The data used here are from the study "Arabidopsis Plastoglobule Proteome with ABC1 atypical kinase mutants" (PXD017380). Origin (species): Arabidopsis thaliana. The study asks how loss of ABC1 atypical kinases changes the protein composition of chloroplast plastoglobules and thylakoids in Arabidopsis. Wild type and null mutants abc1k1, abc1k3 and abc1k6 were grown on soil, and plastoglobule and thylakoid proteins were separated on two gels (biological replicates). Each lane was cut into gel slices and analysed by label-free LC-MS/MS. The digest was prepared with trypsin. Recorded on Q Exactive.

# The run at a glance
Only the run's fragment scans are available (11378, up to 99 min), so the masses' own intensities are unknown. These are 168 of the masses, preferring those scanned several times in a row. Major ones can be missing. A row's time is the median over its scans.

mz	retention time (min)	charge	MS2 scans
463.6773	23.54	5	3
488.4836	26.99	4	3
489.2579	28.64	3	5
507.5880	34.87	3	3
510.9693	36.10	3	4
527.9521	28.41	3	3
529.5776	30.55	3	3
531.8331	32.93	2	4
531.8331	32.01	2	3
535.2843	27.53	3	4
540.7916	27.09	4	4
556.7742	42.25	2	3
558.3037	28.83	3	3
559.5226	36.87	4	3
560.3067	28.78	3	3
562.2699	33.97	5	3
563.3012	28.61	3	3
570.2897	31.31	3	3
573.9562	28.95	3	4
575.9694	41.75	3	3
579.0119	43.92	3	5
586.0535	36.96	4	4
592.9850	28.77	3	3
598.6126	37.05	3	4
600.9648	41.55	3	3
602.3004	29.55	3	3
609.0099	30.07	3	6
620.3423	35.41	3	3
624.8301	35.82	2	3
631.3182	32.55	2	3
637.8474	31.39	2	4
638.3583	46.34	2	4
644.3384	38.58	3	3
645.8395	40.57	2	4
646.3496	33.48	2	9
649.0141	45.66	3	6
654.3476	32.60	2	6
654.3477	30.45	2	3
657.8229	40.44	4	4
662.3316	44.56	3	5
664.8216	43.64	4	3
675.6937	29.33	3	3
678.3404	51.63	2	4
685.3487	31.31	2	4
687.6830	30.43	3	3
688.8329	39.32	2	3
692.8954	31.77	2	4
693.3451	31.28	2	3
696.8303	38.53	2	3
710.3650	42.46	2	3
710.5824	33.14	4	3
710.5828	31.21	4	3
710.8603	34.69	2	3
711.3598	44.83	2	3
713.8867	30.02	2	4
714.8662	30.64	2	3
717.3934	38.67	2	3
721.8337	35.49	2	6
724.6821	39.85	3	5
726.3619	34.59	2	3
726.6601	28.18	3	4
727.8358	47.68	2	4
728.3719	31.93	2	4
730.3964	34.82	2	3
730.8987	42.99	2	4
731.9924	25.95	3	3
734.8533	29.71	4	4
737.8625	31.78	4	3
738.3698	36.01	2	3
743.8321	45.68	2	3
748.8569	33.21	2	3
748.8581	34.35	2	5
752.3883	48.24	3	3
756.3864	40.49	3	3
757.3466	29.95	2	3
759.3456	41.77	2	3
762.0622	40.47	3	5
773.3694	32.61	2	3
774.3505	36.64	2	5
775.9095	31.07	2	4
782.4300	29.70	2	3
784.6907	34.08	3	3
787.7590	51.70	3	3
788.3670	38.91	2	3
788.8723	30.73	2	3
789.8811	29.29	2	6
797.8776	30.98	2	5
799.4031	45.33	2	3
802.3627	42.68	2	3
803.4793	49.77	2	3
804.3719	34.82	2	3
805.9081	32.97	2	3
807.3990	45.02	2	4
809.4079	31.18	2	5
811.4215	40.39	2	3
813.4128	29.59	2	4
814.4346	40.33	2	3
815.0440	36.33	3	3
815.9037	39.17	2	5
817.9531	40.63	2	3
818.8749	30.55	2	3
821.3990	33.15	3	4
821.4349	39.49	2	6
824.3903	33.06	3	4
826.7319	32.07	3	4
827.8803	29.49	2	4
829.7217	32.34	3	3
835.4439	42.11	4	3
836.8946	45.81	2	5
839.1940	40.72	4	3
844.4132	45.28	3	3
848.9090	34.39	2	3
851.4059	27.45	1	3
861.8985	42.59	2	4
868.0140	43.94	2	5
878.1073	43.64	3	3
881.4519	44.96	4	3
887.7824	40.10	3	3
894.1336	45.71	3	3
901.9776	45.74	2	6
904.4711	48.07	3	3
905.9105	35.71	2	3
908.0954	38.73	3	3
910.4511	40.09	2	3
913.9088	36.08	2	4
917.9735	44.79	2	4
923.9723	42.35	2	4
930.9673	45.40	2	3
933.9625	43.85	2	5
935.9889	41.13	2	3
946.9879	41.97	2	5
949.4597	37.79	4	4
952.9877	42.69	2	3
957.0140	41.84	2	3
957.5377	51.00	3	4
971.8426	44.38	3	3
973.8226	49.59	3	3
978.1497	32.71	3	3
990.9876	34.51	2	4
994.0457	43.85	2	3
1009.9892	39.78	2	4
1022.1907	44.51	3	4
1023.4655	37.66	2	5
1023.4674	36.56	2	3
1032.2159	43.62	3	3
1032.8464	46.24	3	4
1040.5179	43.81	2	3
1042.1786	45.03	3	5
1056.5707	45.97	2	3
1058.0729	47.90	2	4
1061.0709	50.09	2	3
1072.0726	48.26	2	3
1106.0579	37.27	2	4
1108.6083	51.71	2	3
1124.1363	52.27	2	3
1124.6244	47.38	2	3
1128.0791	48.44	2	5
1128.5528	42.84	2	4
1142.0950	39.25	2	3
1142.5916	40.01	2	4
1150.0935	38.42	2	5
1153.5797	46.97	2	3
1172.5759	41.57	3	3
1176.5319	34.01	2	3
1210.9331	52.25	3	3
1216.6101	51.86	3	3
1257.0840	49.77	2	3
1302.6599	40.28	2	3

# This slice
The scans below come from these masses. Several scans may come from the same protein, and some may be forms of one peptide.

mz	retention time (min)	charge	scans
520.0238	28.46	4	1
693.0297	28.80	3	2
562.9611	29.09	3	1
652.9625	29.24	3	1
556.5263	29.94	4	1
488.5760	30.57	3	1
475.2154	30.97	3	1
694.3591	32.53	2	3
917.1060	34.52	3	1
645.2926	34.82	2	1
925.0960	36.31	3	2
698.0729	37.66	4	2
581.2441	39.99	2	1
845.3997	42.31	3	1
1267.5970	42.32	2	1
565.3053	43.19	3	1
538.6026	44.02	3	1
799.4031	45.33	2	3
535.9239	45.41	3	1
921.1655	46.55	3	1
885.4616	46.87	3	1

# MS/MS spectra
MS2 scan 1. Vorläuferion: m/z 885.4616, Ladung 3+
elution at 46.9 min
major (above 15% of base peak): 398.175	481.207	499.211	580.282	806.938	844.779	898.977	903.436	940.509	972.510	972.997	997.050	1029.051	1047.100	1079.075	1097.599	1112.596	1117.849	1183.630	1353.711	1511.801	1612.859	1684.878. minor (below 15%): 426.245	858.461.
Sequence: DPNATVIM[Oxidation]LATGTGIAPFRSFLW[Dioxidation]K
Certainty: long shot
Peaks accounted for: y8 (1112.596), y9 (1183.630), y11 (1353.711), y13 (1511.801), y14 (1612.859), y14 2+ (806.938), y16 2+ (898.977), y17 2+ (972.510), y18 2+ (1029.051), b4 (398.175), b5 (499.211), y17-CH4SO 2+ (940.509), y18-CH4SO 2+ (997.050), b5-H2O (481.207), b6-H2O (580.282)

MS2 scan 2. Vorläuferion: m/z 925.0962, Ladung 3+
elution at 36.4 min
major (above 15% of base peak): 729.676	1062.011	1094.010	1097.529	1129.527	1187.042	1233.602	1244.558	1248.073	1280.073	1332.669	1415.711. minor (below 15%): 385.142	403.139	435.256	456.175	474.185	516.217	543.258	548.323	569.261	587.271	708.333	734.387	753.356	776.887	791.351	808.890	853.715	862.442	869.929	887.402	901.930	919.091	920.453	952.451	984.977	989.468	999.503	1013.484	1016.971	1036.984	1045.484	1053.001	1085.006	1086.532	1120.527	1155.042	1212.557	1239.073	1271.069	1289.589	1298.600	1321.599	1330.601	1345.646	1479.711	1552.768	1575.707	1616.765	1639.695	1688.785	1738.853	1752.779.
Sequence: ITADDAPGETWHM[Oxidation]VFSHQGEIPYR
Certainty: near certain
Peaks accounted for: y4 (548.323), y6 (734.387), y7 (862.442), y8 (999.503), y9 (1086.532), y10 (1233.602), y11 (1332.669), y12 (1479.711), y13 (1616.765), y13 2+ (808.890), y14 2+ (901.930), y15 2+ (952.451), y16 2+ (1016.971), y17 2+ (1045.484), y18 2+ (1094.010), y19 2+ (1129.527), y20 2+ (1187.042), y21 2+ (1244.558), y22 2+ (1280.073), y22 3+ (853.715), y23 2+ (1330.601), y23 3+ (887.402), b6 (587.271), y12-CH4SO (1415.711), y13-CH4SO (1552.768), y13-CH4SO 2+ (776.887), y14-CH4SO (1738.853), y14-CH4SO 2+ (869.929), y15-CH4SO 2+ (920.453), y16-CH4SO 2+ (984.977), y17-CH4SO 2+ (1013.484), y18-CH4SO 2+ (1062.011), y18-H2O 2+ (1085.006), y19-CH4SO 2+ (1097.529), y19-H2O 2+ (1120.527), y20-CH4SO 2+ (1155.042), y21-CH4SO 2+ (1212.557), y22-CH4SO 2+ (1248.073), y22-H2O 2+ (1271.069), y23-CH4SO 2+ (1298.600), y23-H2O 2+ (1321.599), b6-H2O (569.261), precursor-H2O 3+ (919.091)

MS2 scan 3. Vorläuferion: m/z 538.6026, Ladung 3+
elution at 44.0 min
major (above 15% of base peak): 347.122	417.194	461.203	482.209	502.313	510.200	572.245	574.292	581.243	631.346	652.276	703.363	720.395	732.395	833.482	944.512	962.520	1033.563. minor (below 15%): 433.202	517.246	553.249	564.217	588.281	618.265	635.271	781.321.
Sequence: M[Oxidation]AQYAAELW[Dioxidation]ELLK
Certainty: long shot
Peaks accounted for: y5 (720.395), y6 (833.482), y7 (962.520), y8 (1033.563), b4 (510.200), b5 (581.243), b6 (652.276), b7 (781.321), y5-NH3 (703.363), y7-H2O (944.512), b5-NH3 (564.217), b6-CH4SO (588.281), a4 (482.209), a5 (553.249), int(ELW[Dioxidation]) (461.203), int(LW[Dioxidation]EL) (574.292)

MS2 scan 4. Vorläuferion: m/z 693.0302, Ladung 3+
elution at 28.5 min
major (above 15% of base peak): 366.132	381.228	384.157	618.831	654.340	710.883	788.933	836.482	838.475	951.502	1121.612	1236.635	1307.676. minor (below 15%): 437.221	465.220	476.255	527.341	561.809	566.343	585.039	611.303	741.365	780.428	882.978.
Sequence: EGQSVGVIADGIDK[Formyl]NGKPHK
Certainty: likely
Other contenders: EGQSVGVIADGIDKNGK[Formyl]PHK, long shot
Peaks accounted for (best match): y3 (381.228), y5 (566.343), y7 (836.482), y8 (951.502), y8 2+ (476.255), y10 (1121.612), y11 (1236.635), y11 2+ (618.831), y12 (1307.676), y12 2+ (654.340), y13 2+ (710.883), y15 2+ (788.933), y16 2+ (838.475), b4-H2O (384.157)

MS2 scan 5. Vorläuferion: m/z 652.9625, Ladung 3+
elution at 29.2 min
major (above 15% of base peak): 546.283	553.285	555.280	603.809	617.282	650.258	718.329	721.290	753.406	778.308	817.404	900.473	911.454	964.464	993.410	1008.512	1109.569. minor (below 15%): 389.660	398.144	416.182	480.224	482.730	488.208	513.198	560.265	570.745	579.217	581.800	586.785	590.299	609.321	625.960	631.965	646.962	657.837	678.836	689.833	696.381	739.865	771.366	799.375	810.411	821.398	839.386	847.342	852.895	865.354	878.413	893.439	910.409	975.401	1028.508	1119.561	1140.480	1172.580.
Sequence: HDYYAAGSQFVTHTM[Oxidation]GR
Certainty: near certain
Peaks accounted for: y4 (480.224), y5 (617.282), y6 (718.329), y7 (817.404), y8 (964.464), y8 2+ (482.730), y13 2+ (689.833), y14 2+ (771.366), y15 2+ (852.895), y16 2+ (910.409), b4 (579.217), b5 (650.258), b6 (721.290), b7 (778.308), b7 2+ (389.660), b8 (865.354), b9 (993.410), b10 (1140.480), b10 2+ (570.745), y5-CH4SO (553.285), y7-CH4SO (753.406), y7-H2O (799.375), y8-CH4SO (900.473), y11-CH4SO (1172.580), y13-CH4SO 2+ (657.837), y16-CH4SO 2+ (878.413), b3-H2O (398.144), b8-H2O (847.342), b9-H2O (975.401), b9-H2O 2+ (488.208), precursor-H2O 3+ (646.962), int(DYYA) (513.198)

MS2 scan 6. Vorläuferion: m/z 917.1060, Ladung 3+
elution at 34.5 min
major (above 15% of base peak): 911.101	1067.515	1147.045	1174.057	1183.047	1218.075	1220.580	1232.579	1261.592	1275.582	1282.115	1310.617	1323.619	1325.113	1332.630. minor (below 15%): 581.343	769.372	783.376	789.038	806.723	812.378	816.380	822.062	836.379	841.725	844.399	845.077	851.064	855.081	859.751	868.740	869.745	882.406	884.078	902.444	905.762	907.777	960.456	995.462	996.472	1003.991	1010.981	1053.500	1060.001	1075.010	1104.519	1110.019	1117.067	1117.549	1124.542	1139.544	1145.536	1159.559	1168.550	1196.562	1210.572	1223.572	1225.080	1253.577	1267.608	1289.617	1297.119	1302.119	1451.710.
Sequence: unidentified

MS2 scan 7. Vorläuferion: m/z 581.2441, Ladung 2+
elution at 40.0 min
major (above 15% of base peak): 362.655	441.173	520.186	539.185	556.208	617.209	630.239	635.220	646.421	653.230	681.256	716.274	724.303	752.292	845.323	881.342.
Sequence: AEQWNVEVY + an aluminium ion in place of three protons (+23.958 Da) (site open)
Certainty: very likely
Peaks accounted for: b4 (539.185), b5 (653.230), b6 (752.292), b7 (881.342), b5-H2O (635.220), a6 (724.303)

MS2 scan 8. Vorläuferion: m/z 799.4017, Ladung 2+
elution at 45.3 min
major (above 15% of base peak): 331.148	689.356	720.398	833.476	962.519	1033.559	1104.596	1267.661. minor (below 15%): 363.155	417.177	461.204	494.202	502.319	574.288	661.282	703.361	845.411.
Sequence: MAQYAAELW[Dioxidation]ELLK
Certainty: very likely
Peaks accounted for: y4 (502.319), y5 (720.398), y6 (833.476), y7 (962.519), y8 (1033.559), y9 (1104.596), y10 (1267.661), b3 (331.148), b4 (494.202), y5-NH3 (703.361), y11-H2O 2+ (689.356), int(ELW[Dioxidation]) (461.204), int(LW[Dioxidation]EL) (574.288)

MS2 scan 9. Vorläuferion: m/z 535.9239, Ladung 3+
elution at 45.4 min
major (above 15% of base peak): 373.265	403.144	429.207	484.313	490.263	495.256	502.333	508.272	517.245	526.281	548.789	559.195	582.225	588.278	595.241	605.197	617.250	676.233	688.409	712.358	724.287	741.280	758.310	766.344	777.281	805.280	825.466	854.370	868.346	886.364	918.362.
Sequence: none found

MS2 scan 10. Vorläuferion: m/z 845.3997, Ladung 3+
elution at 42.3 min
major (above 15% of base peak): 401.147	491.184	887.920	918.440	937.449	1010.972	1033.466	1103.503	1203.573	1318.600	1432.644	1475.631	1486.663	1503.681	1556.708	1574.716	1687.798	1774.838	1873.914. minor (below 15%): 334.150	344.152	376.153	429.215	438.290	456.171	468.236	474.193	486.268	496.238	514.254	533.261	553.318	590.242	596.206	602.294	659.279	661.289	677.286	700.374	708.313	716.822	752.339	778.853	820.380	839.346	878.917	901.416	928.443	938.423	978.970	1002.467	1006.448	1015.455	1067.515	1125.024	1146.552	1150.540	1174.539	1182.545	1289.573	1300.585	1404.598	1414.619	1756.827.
Sequence: GIDDIM[Oxidation]VSLAANDGIDW[Dioxidation]FDYKK
Certainty: very likely
Peaks accounted for: y5 (700.374), y6 (918.440), y7 (1033.466), y8 (1146.552), y9 (1203.573), y9 2+ (602.294), y10 (1318.600), y11 (1432.644), y11 2+ (716.822), y12 (1503.681), y12 2+ (752.339), y13 (1574.716), y14 (1687.798), y15 (1774.838), y15 2+ (887.920), y16 (1873.914), y16 2+ (937.449), y17 2+ (1010.972), y18 2+ (1067.515), y19 2+ (1125.024), y20 2+ (1182.545), b5 (514.254), b6 (661.289), y6-NH3 (901.416), y7-H2O (1015.455), y10-H2O (1300.585), y11-NH3 2+ (708.313), y12-NH3 (1486.663), y13-H2O (1556.708), y13-H2O 2+ (778.853), y15-H2O (1756.827), y15-H2O 2+ (878.917), y16-H2O 2+ (928.443), y17-CH4SO 2+ (978.970), y17-NH3 2+ (1002.467), y20-CH4SO 2+ (1150.540), b5-H2O (496.238), int(DIM[Oxidation]) (376.153), int(DDIM[Oxidation]) (491.184)

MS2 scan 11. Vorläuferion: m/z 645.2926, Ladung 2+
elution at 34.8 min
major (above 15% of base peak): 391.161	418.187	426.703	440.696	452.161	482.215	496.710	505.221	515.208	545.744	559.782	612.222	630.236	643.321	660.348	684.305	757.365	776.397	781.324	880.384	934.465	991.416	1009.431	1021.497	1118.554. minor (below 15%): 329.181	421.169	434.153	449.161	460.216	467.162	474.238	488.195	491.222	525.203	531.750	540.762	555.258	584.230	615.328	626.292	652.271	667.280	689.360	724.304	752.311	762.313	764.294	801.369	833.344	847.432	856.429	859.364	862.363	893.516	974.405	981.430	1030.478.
Sequence: KAEQWNVEVY + an aluminium ion in place of three protons (+23.958 Da) (site open)
Certainty: very likely
Peaks accounted for: y3 (434.153), y6 (833.344), b3 (329.181), b5 (643.321), b6 (757.365), b7 (856.429), b8 (1009.431), b8 2+ (505.221), y4-H2O (515.208), y5-NH3 (630.236), b5-NH3 (626.292), b8-H2O (991.416), b8-NH3 2+ (496.710), b9-H2O 2+ (545.744), a5 (615.328)

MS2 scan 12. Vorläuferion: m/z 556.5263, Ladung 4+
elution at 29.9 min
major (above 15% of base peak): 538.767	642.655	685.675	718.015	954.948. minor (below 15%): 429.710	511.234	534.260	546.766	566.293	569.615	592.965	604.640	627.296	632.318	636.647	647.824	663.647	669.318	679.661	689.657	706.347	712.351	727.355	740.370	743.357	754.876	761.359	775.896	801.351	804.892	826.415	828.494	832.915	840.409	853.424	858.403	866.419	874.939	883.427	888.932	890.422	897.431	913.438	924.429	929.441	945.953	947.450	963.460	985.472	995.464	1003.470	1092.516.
Sequence: APENFRVDYAISREQANDK
Certainty: near certain
Peaks accounted for: y8 (947.450), y10 2+ (566.293), y11 2+ (647.824), y13 2+ (754.876), y14 2+ (832.915), y15 3+ (604.640), y16 2+ (963.460), y16 3+ (642.655), y17 3+ (685.675), y18 3+ (718.015), y18 4+ (538.767), b8 (929.441), b9 (1092.516), b9 2+ (546.766), b15 2+ (888.932), b15 3+ (592.965), y16-NH3 2+ (954.948)

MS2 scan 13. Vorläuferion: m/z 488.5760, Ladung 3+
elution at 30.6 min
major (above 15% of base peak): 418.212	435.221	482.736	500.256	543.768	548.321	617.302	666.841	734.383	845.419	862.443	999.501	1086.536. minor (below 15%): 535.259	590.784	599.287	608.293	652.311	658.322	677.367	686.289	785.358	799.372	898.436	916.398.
Compared with scan 2, the neutral mass is about 1309.56 Da lighter. The peaks in common include that scan's y4, y6, y7, y8 and y9.
Sequence: MVFSHQGEIPYR
Certainty: near certain
Peaks accounted for: y4 (548.321), y5 (677.367), y6 (734.383), y7 (862.443), y8 (999.501), y8 2+ (500.256), y9 (1086.536), y9 2+ (543.768), y10 2+ (617.302), y11 2+ (666.841), b8 (916.398), y3-NH3 (418.212), y7-NH3 (845.419), y9-NH3 2+ (535.259), y10-H2O 2+ (608.293), y11-NH3 2+ (658.322)

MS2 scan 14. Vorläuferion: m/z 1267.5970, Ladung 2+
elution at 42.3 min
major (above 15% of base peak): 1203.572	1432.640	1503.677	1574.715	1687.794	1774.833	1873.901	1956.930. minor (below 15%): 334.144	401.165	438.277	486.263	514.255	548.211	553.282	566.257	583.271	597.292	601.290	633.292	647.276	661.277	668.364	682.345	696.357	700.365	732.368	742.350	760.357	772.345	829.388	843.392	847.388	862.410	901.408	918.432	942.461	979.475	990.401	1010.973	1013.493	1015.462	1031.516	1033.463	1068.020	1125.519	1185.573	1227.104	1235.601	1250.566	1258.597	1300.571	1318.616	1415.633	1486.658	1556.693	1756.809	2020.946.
Same neutral mass as scan 10, at another charge and at about the same time. The peaks in common include that scan's y10, y11, y12, y13, y14, y15, y16 and y17 2+.
Sequence: GIDDIM[Oxidation]VSLAANDGIDW[Dioxidation]FDYKK
Certainty: very likely
Peaks accounted for: y3 (438.277), y5 (700.365), y6 (918.432), y7 (1033.463), y9 (1203.572), y10 (1318.616), y11 (1432.640), y12 (1503.677), y13 (1574.715), y14 (1687.794), y15 (1774.833), y16 (1873.901), y17 (2020.946), y17 2+ (1010.973), b4 (401.165), b5 (514.255), b6 (661.277), b7 (760.357), b8 (847.388), b10 (1031.516), y6-NH3 (901.408), y7-H2O (1015.462), y9-H2O (1185.573), y10-H2O (1300.571), y11-NH3 (1415.633), y12-NH3 (1486.658), y13-H2O (1556.693), y15-H2O (1756.809), y17-CH4SO (1956.930), b6-CH4SO (597.292), b7-CH4SO (696.357), b7-H2O (742.350), b8-H2O (829.388), b9-H2O (942.461), b10-H2O (1013.493), a6 (633.292), precursor-CH4SO 2+ (1235.601), precursor-H2O 2+ (1258.597), int(M[Oxidation]VS) (334.144)

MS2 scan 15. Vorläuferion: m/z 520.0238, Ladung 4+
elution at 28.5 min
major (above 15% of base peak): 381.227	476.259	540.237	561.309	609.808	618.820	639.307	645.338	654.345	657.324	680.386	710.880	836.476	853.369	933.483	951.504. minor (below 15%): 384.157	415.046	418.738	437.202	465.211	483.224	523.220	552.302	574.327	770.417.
Sequence: EGQSVGVIADGIDK[Formyl]NGKPHK
Certainty: toss-up
Peaks accounted for: y3 (381.227), y6 (680.386), y7 (836.476), y7 2+ (418.738), y8 (951.504), y8 2+ (476.259), y10 2+ (561.309), y11 2+ (618.820), y12 2+ (654.345), y13 2+ (710.880), b7 (657.324), b8 (770.417), y8-H2O (933.483), y10-H2O 2+ (552.302), y11-H2O 2+ (609.808), y12-H2O 2+ (645.338), b4-H2O (384.157), b5-H2O (483.224), b6-H2O (540.237), b7-H2O (639.307)

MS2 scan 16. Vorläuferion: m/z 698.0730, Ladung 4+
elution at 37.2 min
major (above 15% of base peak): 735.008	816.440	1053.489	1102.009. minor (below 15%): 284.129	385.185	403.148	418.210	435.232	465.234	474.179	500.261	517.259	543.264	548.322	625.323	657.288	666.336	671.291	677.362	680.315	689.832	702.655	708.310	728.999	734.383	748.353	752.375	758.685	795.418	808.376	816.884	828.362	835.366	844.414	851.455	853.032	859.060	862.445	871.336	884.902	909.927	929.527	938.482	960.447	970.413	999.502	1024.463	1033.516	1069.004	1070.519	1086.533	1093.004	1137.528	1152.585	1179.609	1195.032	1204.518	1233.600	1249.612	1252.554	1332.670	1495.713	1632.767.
Against scan 2, this peptide measures about 16.00 Da heavier. The peaks in common include scan 2's y4, y6, y7, y8, y9, y10 and y11. Shifted by that mass, divided by the ion's charge: scan 2's y12 to 1495.713, y13 to 1632.767, y13 2+ to 816.884, y14 2+ to 909.927, y15 2+ to 960.447.
Sequence: ITADDAPGETWHM[Dioxidation]VFSHQGEIPYR
Certainty: very likely
Peaks accounted for: y3 (435.232), y4 (548.322), y5 (677.362), y6 (734.383), y7 (862.445), y8 (999.502), y8 2+ (500.261), y9 (1086.533), y10 (1233.600), y11 (1332.670), y12 (1495.713), y12 2+ (748.353), y13 (1632.767), y13 2+ (816.884), y14 2+ (909.927), y15 2+ (960.447), y17 2+ (1053.489), y17 3+ (702.655), y18 2+ (1102.009), y18 3+ (735.008), y19 2+ (1137.528), y19 3+ (758.685), y20 2+ (1195.032), y21 2+ (1252.554), y21 3+ (835.366), y22 3+ (859.060), y3-NH3 (418.210), y13-NH3 2+ (808.376), y18-H2O 2+ (1093.004), int(TADD) (403.148), int(PGETWH) (708.310)

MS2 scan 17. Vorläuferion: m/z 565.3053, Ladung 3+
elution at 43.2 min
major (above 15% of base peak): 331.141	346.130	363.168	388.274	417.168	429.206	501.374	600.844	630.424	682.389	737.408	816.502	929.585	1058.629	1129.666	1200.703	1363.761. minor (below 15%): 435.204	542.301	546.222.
Against scan 8, this peptide measures about 96.11 Da heavier. Recurring here: scan 8's b3. Moved by the same mass: that scan's y5 to 816.502 (y6 here), y6 to 929.585 (y7 here), y7 to 1058.629 (y8 here), y8 to 1129.666 (y9 here), y9 to 1200.703 (y10 here).
Sequence: MAQYAAELWELLKK
Certainty: near certain
Peaks accounted for: y4 (501.374), y5 (630.424), y6 (816.502), y7 (929.585), y8 (1058.629), y9 (1129.666), y10 (1200.703), y10 2+ (600.844), y11 (1363.761), y11 2+ (682.389), b3 (331.141), y12-H2O 2+ (737.408), int(AQY) (363.168), int(LWEL) (542.301)

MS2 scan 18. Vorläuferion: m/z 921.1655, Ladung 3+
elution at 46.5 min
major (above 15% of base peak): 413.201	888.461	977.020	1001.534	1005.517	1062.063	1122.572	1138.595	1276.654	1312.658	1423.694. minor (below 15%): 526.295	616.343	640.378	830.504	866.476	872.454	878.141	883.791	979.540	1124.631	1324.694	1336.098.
Sequence: IPSLDILGPITESISSHLGTNPSGLSR
Certainty: very likely
Peaks accounted for: y6 (616.343), y9 (888.461), y10 (1001.534), y11 (1138.595), y13 (1312.658), y19 2+ (977.020), y20 2+ (1005.517), y21 2+ (1062.063), y26 2+ (1324.694), b5 (526.295), int(PSLD) (413.201)

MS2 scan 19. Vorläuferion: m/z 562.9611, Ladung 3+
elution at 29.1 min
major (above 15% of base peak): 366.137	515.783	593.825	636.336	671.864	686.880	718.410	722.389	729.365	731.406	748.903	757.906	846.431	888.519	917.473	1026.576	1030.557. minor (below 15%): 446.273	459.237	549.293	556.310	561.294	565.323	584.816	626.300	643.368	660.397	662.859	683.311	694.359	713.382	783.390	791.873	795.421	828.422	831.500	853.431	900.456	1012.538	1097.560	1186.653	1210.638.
Sequence: EGQSVGVIADGIDKNGK
Certainty: near certain
Peaks accounted for: y4 (446.273), y5 (561.294), y7 (731.406), y8 (846.431), y9 (917.473), y9 2+ (459.237), y10 (1030.557), y10 2+ (515.783), y11 2+ (565.323), y12 (1186.653), y12 2+ (593.825), y13 2+ (643.368), y14 2+ (686.880), y7-H2O (713.382), y8-H2O (828.422), y9-NH3 (900.456), y10-H2O (1012.538), y11-H2O 2+ (556.310), y12-H2O 2+ (584.816)

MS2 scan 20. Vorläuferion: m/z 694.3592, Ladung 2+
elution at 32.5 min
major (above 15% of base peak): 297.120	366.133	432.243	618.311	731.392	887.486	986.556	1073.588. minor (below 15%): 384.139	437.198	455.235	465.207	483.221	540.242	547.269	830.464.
Compared with scan 19, the neutral mass is about 299.16 Da lighter. Moved by the same mass: scan 19's y7 to 432.243 (y4 here), y8 to 547.269 (y5 here), y9 to 618.311 (y6 here), y10 to 731.392 (y7 here), y12 to 887.486 (y9 here).
Sequence: EGQSVGVIADGIDK
Certainty: near certain
Peaks accounted for: y4 (432.243), y5 (547.269), y6 (618.311), y7 (731.392), y8 (830.464), y9 (887.486), y10 (986.556), y11 (1073.588), b3-H2O (297.120), b5-H2O (483.221), b6-H2O (540.242)

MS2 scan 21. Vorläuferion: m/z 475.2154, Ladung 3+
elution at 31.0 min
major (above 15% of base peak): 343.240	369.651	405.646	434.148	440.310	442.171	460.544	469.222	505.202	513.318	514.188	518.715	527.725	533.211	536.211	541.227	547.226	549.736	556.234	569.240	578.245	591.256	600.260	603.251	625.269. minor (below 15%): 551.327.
Sequence: unidentified

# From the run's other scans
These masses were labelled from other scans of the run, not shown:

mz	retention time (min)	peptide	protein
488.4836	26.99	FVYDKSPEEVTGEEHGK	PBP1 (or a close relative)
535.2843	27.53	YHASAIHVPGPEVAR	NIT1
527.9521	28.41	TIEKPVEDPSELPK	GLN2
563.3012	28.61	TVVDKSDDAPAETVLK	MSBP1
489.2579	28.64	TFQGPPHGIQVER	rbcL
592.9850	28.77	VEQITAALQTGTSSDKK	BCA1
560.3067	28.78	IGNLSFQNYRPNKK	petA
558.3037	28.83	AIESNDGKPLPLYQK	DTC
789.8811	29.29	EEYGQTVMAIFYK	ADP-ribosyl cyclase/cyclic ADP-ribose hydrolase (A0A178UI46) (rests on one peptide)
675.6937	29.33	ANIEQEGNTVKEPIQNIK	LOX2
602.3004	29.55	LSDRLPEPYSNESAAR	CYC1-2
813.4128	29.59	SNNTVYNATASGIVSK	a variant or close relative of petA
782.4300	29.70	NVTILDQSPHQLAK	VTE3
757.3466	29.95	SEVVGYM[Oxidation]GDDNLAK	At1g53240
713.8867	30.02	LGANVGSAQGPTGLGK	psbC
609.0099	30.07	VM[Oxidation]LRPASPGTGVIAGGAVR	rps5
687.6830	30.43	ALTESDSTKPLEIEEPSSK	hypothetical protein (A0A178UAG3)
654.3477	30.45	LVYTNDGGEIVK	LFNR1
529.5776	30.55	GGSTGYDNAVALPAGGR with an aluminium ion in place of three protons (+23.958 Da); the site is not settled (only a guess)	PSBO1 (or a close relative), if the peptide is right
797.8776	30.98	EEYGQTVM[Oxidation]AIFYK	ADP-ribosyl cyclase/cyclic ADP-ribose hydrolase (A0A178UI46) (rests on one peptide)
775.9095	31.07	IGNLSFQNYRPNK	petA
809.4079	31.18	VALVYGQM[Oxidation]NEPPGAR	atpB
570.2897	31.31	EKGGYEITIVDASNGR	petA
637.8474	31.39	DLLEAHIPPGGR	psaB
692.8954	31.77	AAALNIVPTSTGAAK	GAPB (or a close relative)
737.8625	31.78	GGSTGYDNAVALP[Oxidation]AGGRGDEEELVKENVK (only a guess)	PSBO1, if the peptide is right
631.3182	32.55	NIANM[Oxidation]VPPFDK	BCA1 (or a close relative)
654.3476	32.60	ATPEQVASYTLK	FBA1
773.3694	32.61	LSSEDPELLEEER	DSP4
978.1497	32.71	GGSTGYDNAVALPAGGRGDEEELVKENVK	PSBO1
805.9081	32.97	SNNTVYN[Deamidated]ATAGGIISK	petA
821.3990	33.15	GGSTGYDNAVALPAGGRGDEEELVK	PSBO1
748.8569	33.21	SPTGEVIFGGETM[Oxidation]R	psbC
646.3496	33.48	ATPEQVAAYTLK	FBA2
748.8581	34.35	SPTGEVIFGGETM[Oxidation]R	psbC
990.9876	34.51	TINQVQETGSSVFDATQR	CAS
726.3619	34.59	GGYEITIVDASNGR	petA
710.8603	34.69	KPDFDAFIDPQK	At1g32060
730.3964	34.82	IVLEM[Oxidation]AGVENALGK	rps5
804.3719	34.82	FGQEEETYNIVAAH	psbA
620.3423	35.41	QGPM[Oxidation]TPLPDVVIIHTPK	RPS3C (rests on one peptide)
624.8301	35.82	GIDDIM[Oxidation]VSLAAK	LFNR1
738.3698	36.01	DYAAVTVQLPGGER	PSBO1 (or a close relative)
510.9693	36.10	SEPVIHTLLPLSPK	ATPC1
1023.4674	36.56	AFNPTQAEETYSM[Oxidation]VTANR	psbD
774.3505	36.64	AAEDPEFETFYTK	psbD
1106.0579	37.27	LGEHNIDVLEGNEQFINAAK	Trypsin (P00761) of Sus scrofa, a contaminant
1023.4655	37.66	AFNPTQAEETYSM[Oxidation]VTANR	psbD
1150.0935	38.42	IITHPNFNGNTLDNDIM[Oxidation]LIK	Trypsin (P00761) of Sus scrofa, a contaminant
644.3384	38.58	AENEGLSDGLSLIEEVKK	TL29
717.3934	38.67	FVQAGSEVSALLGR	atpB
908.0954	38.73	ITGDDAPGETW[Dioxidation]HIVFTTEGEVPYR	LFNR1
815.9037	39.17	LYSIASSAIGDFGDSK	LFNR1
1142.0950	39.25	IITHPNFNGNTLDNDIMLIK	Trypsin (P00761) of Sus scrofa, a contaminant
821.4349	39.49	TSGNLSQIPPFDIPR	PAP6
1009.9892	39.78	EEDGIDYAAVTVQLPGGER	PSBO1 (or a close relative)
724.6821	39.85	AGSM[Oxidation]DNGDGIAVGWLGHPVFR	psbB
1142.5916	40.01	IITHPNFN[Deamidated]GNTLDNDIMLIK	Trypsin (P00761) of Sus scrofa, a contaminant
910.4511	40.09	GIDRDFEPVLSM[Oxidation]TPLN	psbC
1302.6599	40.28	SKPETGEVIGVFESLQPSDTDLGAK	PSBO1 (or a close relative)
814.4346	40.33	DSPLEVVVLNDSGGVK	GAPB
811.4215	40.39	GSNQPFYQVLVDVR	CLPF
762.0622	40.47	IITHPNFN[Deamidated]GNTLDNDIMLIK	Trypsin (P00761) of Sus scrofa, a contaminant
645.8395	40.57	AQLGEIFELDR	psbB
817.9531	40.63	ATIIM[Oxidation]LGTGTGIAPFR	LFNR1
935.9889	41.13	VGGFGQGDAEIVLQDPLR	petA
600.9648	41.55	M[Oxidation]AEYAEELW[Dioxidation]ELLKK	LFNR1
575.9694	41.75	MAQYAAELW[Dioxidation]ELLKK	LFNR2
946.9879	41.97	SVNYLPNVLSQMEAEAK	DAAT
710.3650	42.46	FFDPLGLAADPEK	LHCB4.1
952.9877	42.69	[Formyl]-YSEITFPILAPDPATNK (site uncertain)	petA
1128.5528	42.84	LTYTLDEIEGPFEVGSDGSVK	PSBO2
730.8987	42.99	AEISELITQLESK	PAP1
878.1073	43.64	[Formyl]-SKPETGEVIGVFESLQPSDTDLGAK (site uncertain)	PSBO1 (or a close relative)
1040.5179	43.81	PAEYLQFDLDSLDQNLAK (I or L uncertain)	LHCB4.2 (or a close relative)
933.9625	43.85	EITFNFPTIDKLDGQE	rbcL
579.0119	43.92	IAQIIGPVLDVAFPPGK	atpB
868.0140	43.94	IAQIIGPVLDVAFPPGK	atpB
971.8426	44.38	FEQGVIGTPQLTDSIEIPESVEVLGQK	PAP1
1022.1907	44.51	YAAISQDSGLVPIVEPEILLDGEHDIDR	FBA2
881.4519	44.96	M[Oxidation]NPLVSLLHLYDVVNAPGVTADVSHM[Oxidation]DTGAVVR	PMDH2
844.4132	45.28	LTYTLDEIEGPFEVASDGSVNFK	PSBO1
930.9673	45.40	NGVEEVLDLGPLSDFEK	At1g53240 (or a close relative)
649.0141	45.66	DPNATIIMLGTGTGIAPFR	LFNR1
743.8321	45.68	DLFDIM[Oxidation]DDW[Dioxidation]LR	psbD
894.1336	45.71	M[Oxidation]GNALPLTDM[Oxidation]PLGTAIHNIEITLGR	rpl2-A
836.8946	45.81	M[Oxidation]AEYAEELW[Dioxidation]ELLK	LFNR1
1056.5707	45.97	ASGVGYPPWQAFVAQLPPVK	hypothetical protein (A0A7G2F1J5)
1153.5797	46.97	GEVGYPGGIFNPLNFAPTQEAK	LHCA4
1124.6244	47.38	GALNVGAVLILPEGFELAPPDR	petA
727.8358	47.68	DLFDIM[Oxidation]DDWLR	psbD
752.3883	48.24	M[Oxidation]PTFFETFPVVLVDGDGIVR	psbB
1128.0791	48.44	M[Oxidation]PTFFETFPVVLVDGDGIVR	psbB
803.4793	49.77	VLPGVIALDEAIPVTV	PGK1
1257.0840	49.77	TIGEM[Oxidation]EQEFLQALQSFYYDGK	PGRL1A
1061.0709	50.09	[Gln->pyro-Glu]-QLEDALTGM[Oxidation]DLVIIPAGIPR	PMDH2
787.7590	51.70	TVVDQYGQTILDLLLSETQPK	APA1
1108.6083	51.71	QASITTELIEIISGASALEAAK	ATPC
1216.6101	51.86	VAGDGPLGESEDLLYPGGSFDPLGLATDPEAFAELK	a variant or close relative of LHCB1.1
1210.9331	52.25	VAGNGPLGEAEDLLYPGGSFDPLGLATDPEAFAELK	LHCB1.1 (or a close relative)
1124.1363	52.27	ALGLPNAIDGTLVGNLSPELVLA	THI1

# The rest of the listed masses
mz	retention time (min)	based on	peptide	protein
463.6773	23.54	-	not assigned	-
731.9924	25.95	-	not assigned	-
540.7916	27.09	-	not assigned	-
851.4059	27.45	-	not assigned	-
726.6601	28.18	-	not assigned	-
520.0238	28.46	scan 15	EGQSVGVIADGIDK[Formyl]NGKPHK (only a guess)	LFNR2, if the peptide is right
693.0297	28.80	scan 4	EGQSVGVIADGIDK[Formyl]NGKPHK (site uncertain)	LFNR2
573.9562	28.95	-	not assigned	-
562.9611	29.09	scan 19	EGQSVGVIADGIDKNGK	LFNR2
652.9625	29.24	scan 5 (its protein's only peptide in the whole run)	HDYYAAGSQFVTHTM[Oxidation]GR	TYRAAT2 (rests on one peptide)
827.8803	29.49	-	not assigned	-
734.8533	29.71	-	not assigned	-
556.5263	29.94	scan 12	APENFRVDYAISREQANDK	LFNR2
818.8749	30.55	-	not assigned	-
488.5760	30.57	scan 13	MVFSHQGEIPYR	LFNR2
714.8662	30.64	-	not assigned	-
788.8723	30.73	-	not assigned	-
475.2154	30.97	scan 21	not assigned	-
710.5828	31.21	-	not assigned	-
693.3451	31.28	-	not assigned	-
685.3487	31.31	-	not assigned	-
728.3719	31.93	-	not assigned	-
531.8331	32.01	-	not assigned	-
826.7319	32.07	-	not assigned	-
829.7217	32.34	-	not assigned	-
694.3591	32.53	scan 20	EGQSVGVIADGIDK	LFNR2
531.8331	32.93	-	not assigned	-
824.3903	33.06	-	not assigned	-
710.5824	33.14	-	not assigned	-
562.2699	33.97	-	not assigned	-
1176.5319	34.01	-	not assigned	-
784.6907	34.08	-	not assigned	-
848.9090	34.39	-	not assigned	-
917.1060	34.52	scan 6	not assigned	-
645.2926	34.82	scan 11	KAEQWNVEVY and an aluminium ion in place of three protons (+23.958 Da), position not fixed by the fragments	LFNR2
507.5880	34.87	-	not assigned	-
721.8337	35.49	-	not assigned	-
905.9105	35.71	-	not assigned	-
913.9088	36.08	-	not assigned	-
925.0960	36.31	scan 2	ITADDAPGETWHM[Oxidation]VFSHQGEIPYR	LFNR2
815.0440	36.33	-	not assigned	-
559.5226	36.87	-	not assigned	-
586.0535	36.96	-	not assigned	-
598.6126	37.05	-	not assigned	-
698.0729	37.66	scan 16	ITADDAPGETWHM[Dioxidation]VFSHQGEIPYR	LFNR2
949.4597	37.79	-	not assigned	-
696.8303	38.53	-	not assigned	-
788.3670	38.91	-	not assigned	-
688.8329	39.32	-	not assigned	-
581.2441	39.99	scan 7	AEQWNVEVY, carrying an aluminium ion in place of three protons (+23.958 Da) at an undetermined site	LFNR2
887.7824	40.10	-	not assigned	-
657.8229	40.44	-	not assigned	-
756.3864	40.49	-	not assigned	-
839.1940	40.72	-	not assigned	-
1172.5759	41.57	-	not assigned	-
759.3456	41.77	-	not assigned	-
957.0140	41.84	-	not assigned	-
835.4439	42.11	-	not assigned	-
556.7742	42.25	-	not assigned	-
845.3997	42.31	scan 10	GIDDIM[Oxidation]VSLAANDGIDW[Dioxidation]FDYKK	LFNR2
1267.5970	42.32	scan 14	GIDDIM[Oxidation]VSLAANDGIDW[Dioxidation]FDYKK	LFNR2
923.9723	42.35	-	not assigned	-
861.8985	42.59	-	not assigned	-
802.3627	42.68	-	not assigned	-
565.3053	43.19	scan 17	MAQYAAELWELLKK	LFNR2
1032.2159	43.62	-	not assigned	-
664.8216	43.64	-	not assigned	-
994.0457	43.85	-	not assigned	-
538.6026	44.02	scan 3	M[Oxidation]AQYAAELW[Dioxidation]ELLK (only a guess)	LFNR2, if the peptide is right
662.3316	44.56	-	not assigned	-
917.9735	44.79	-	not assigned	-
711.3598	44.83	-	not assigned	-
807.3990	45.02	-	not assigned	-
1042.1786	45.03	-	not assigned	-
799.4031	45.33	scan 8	MAQYAAELW[Dioxidation]ELLK	LFNR2
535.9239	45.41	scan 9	not assigned	-
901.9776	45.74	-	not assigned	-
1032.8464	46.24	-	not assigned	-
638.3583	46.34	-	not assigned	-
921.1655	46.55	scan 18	IPSLDILGPITESISSHLGTNPSGLSR	RP1
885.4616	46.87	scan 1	DPNATVIM[Oxidation]LATGTGIAPFRSFLW[Dioxidation]K (only a guess)	LFNR2, if the peptide is right
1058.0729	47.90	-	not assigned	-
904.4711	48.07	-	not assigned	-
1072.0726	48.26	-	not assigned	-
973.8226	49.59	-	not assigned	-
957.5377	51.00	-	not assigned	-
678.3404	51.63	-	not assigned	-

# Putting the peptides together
- Scans 2, 4, 7, 8, 10, 11, 12, 13, 14, 16, 17, 19 and 20: 11 peptides of Ferredoxin--NADP reductase, leaf isozyme 2, chloroplastic (LFNR2, Q8W493). These scans cover residues 103-146, 278-296, 306-319, 335-356 and 360-369 of its 369 residues. Scans 1, 3 and 15 may belong here too.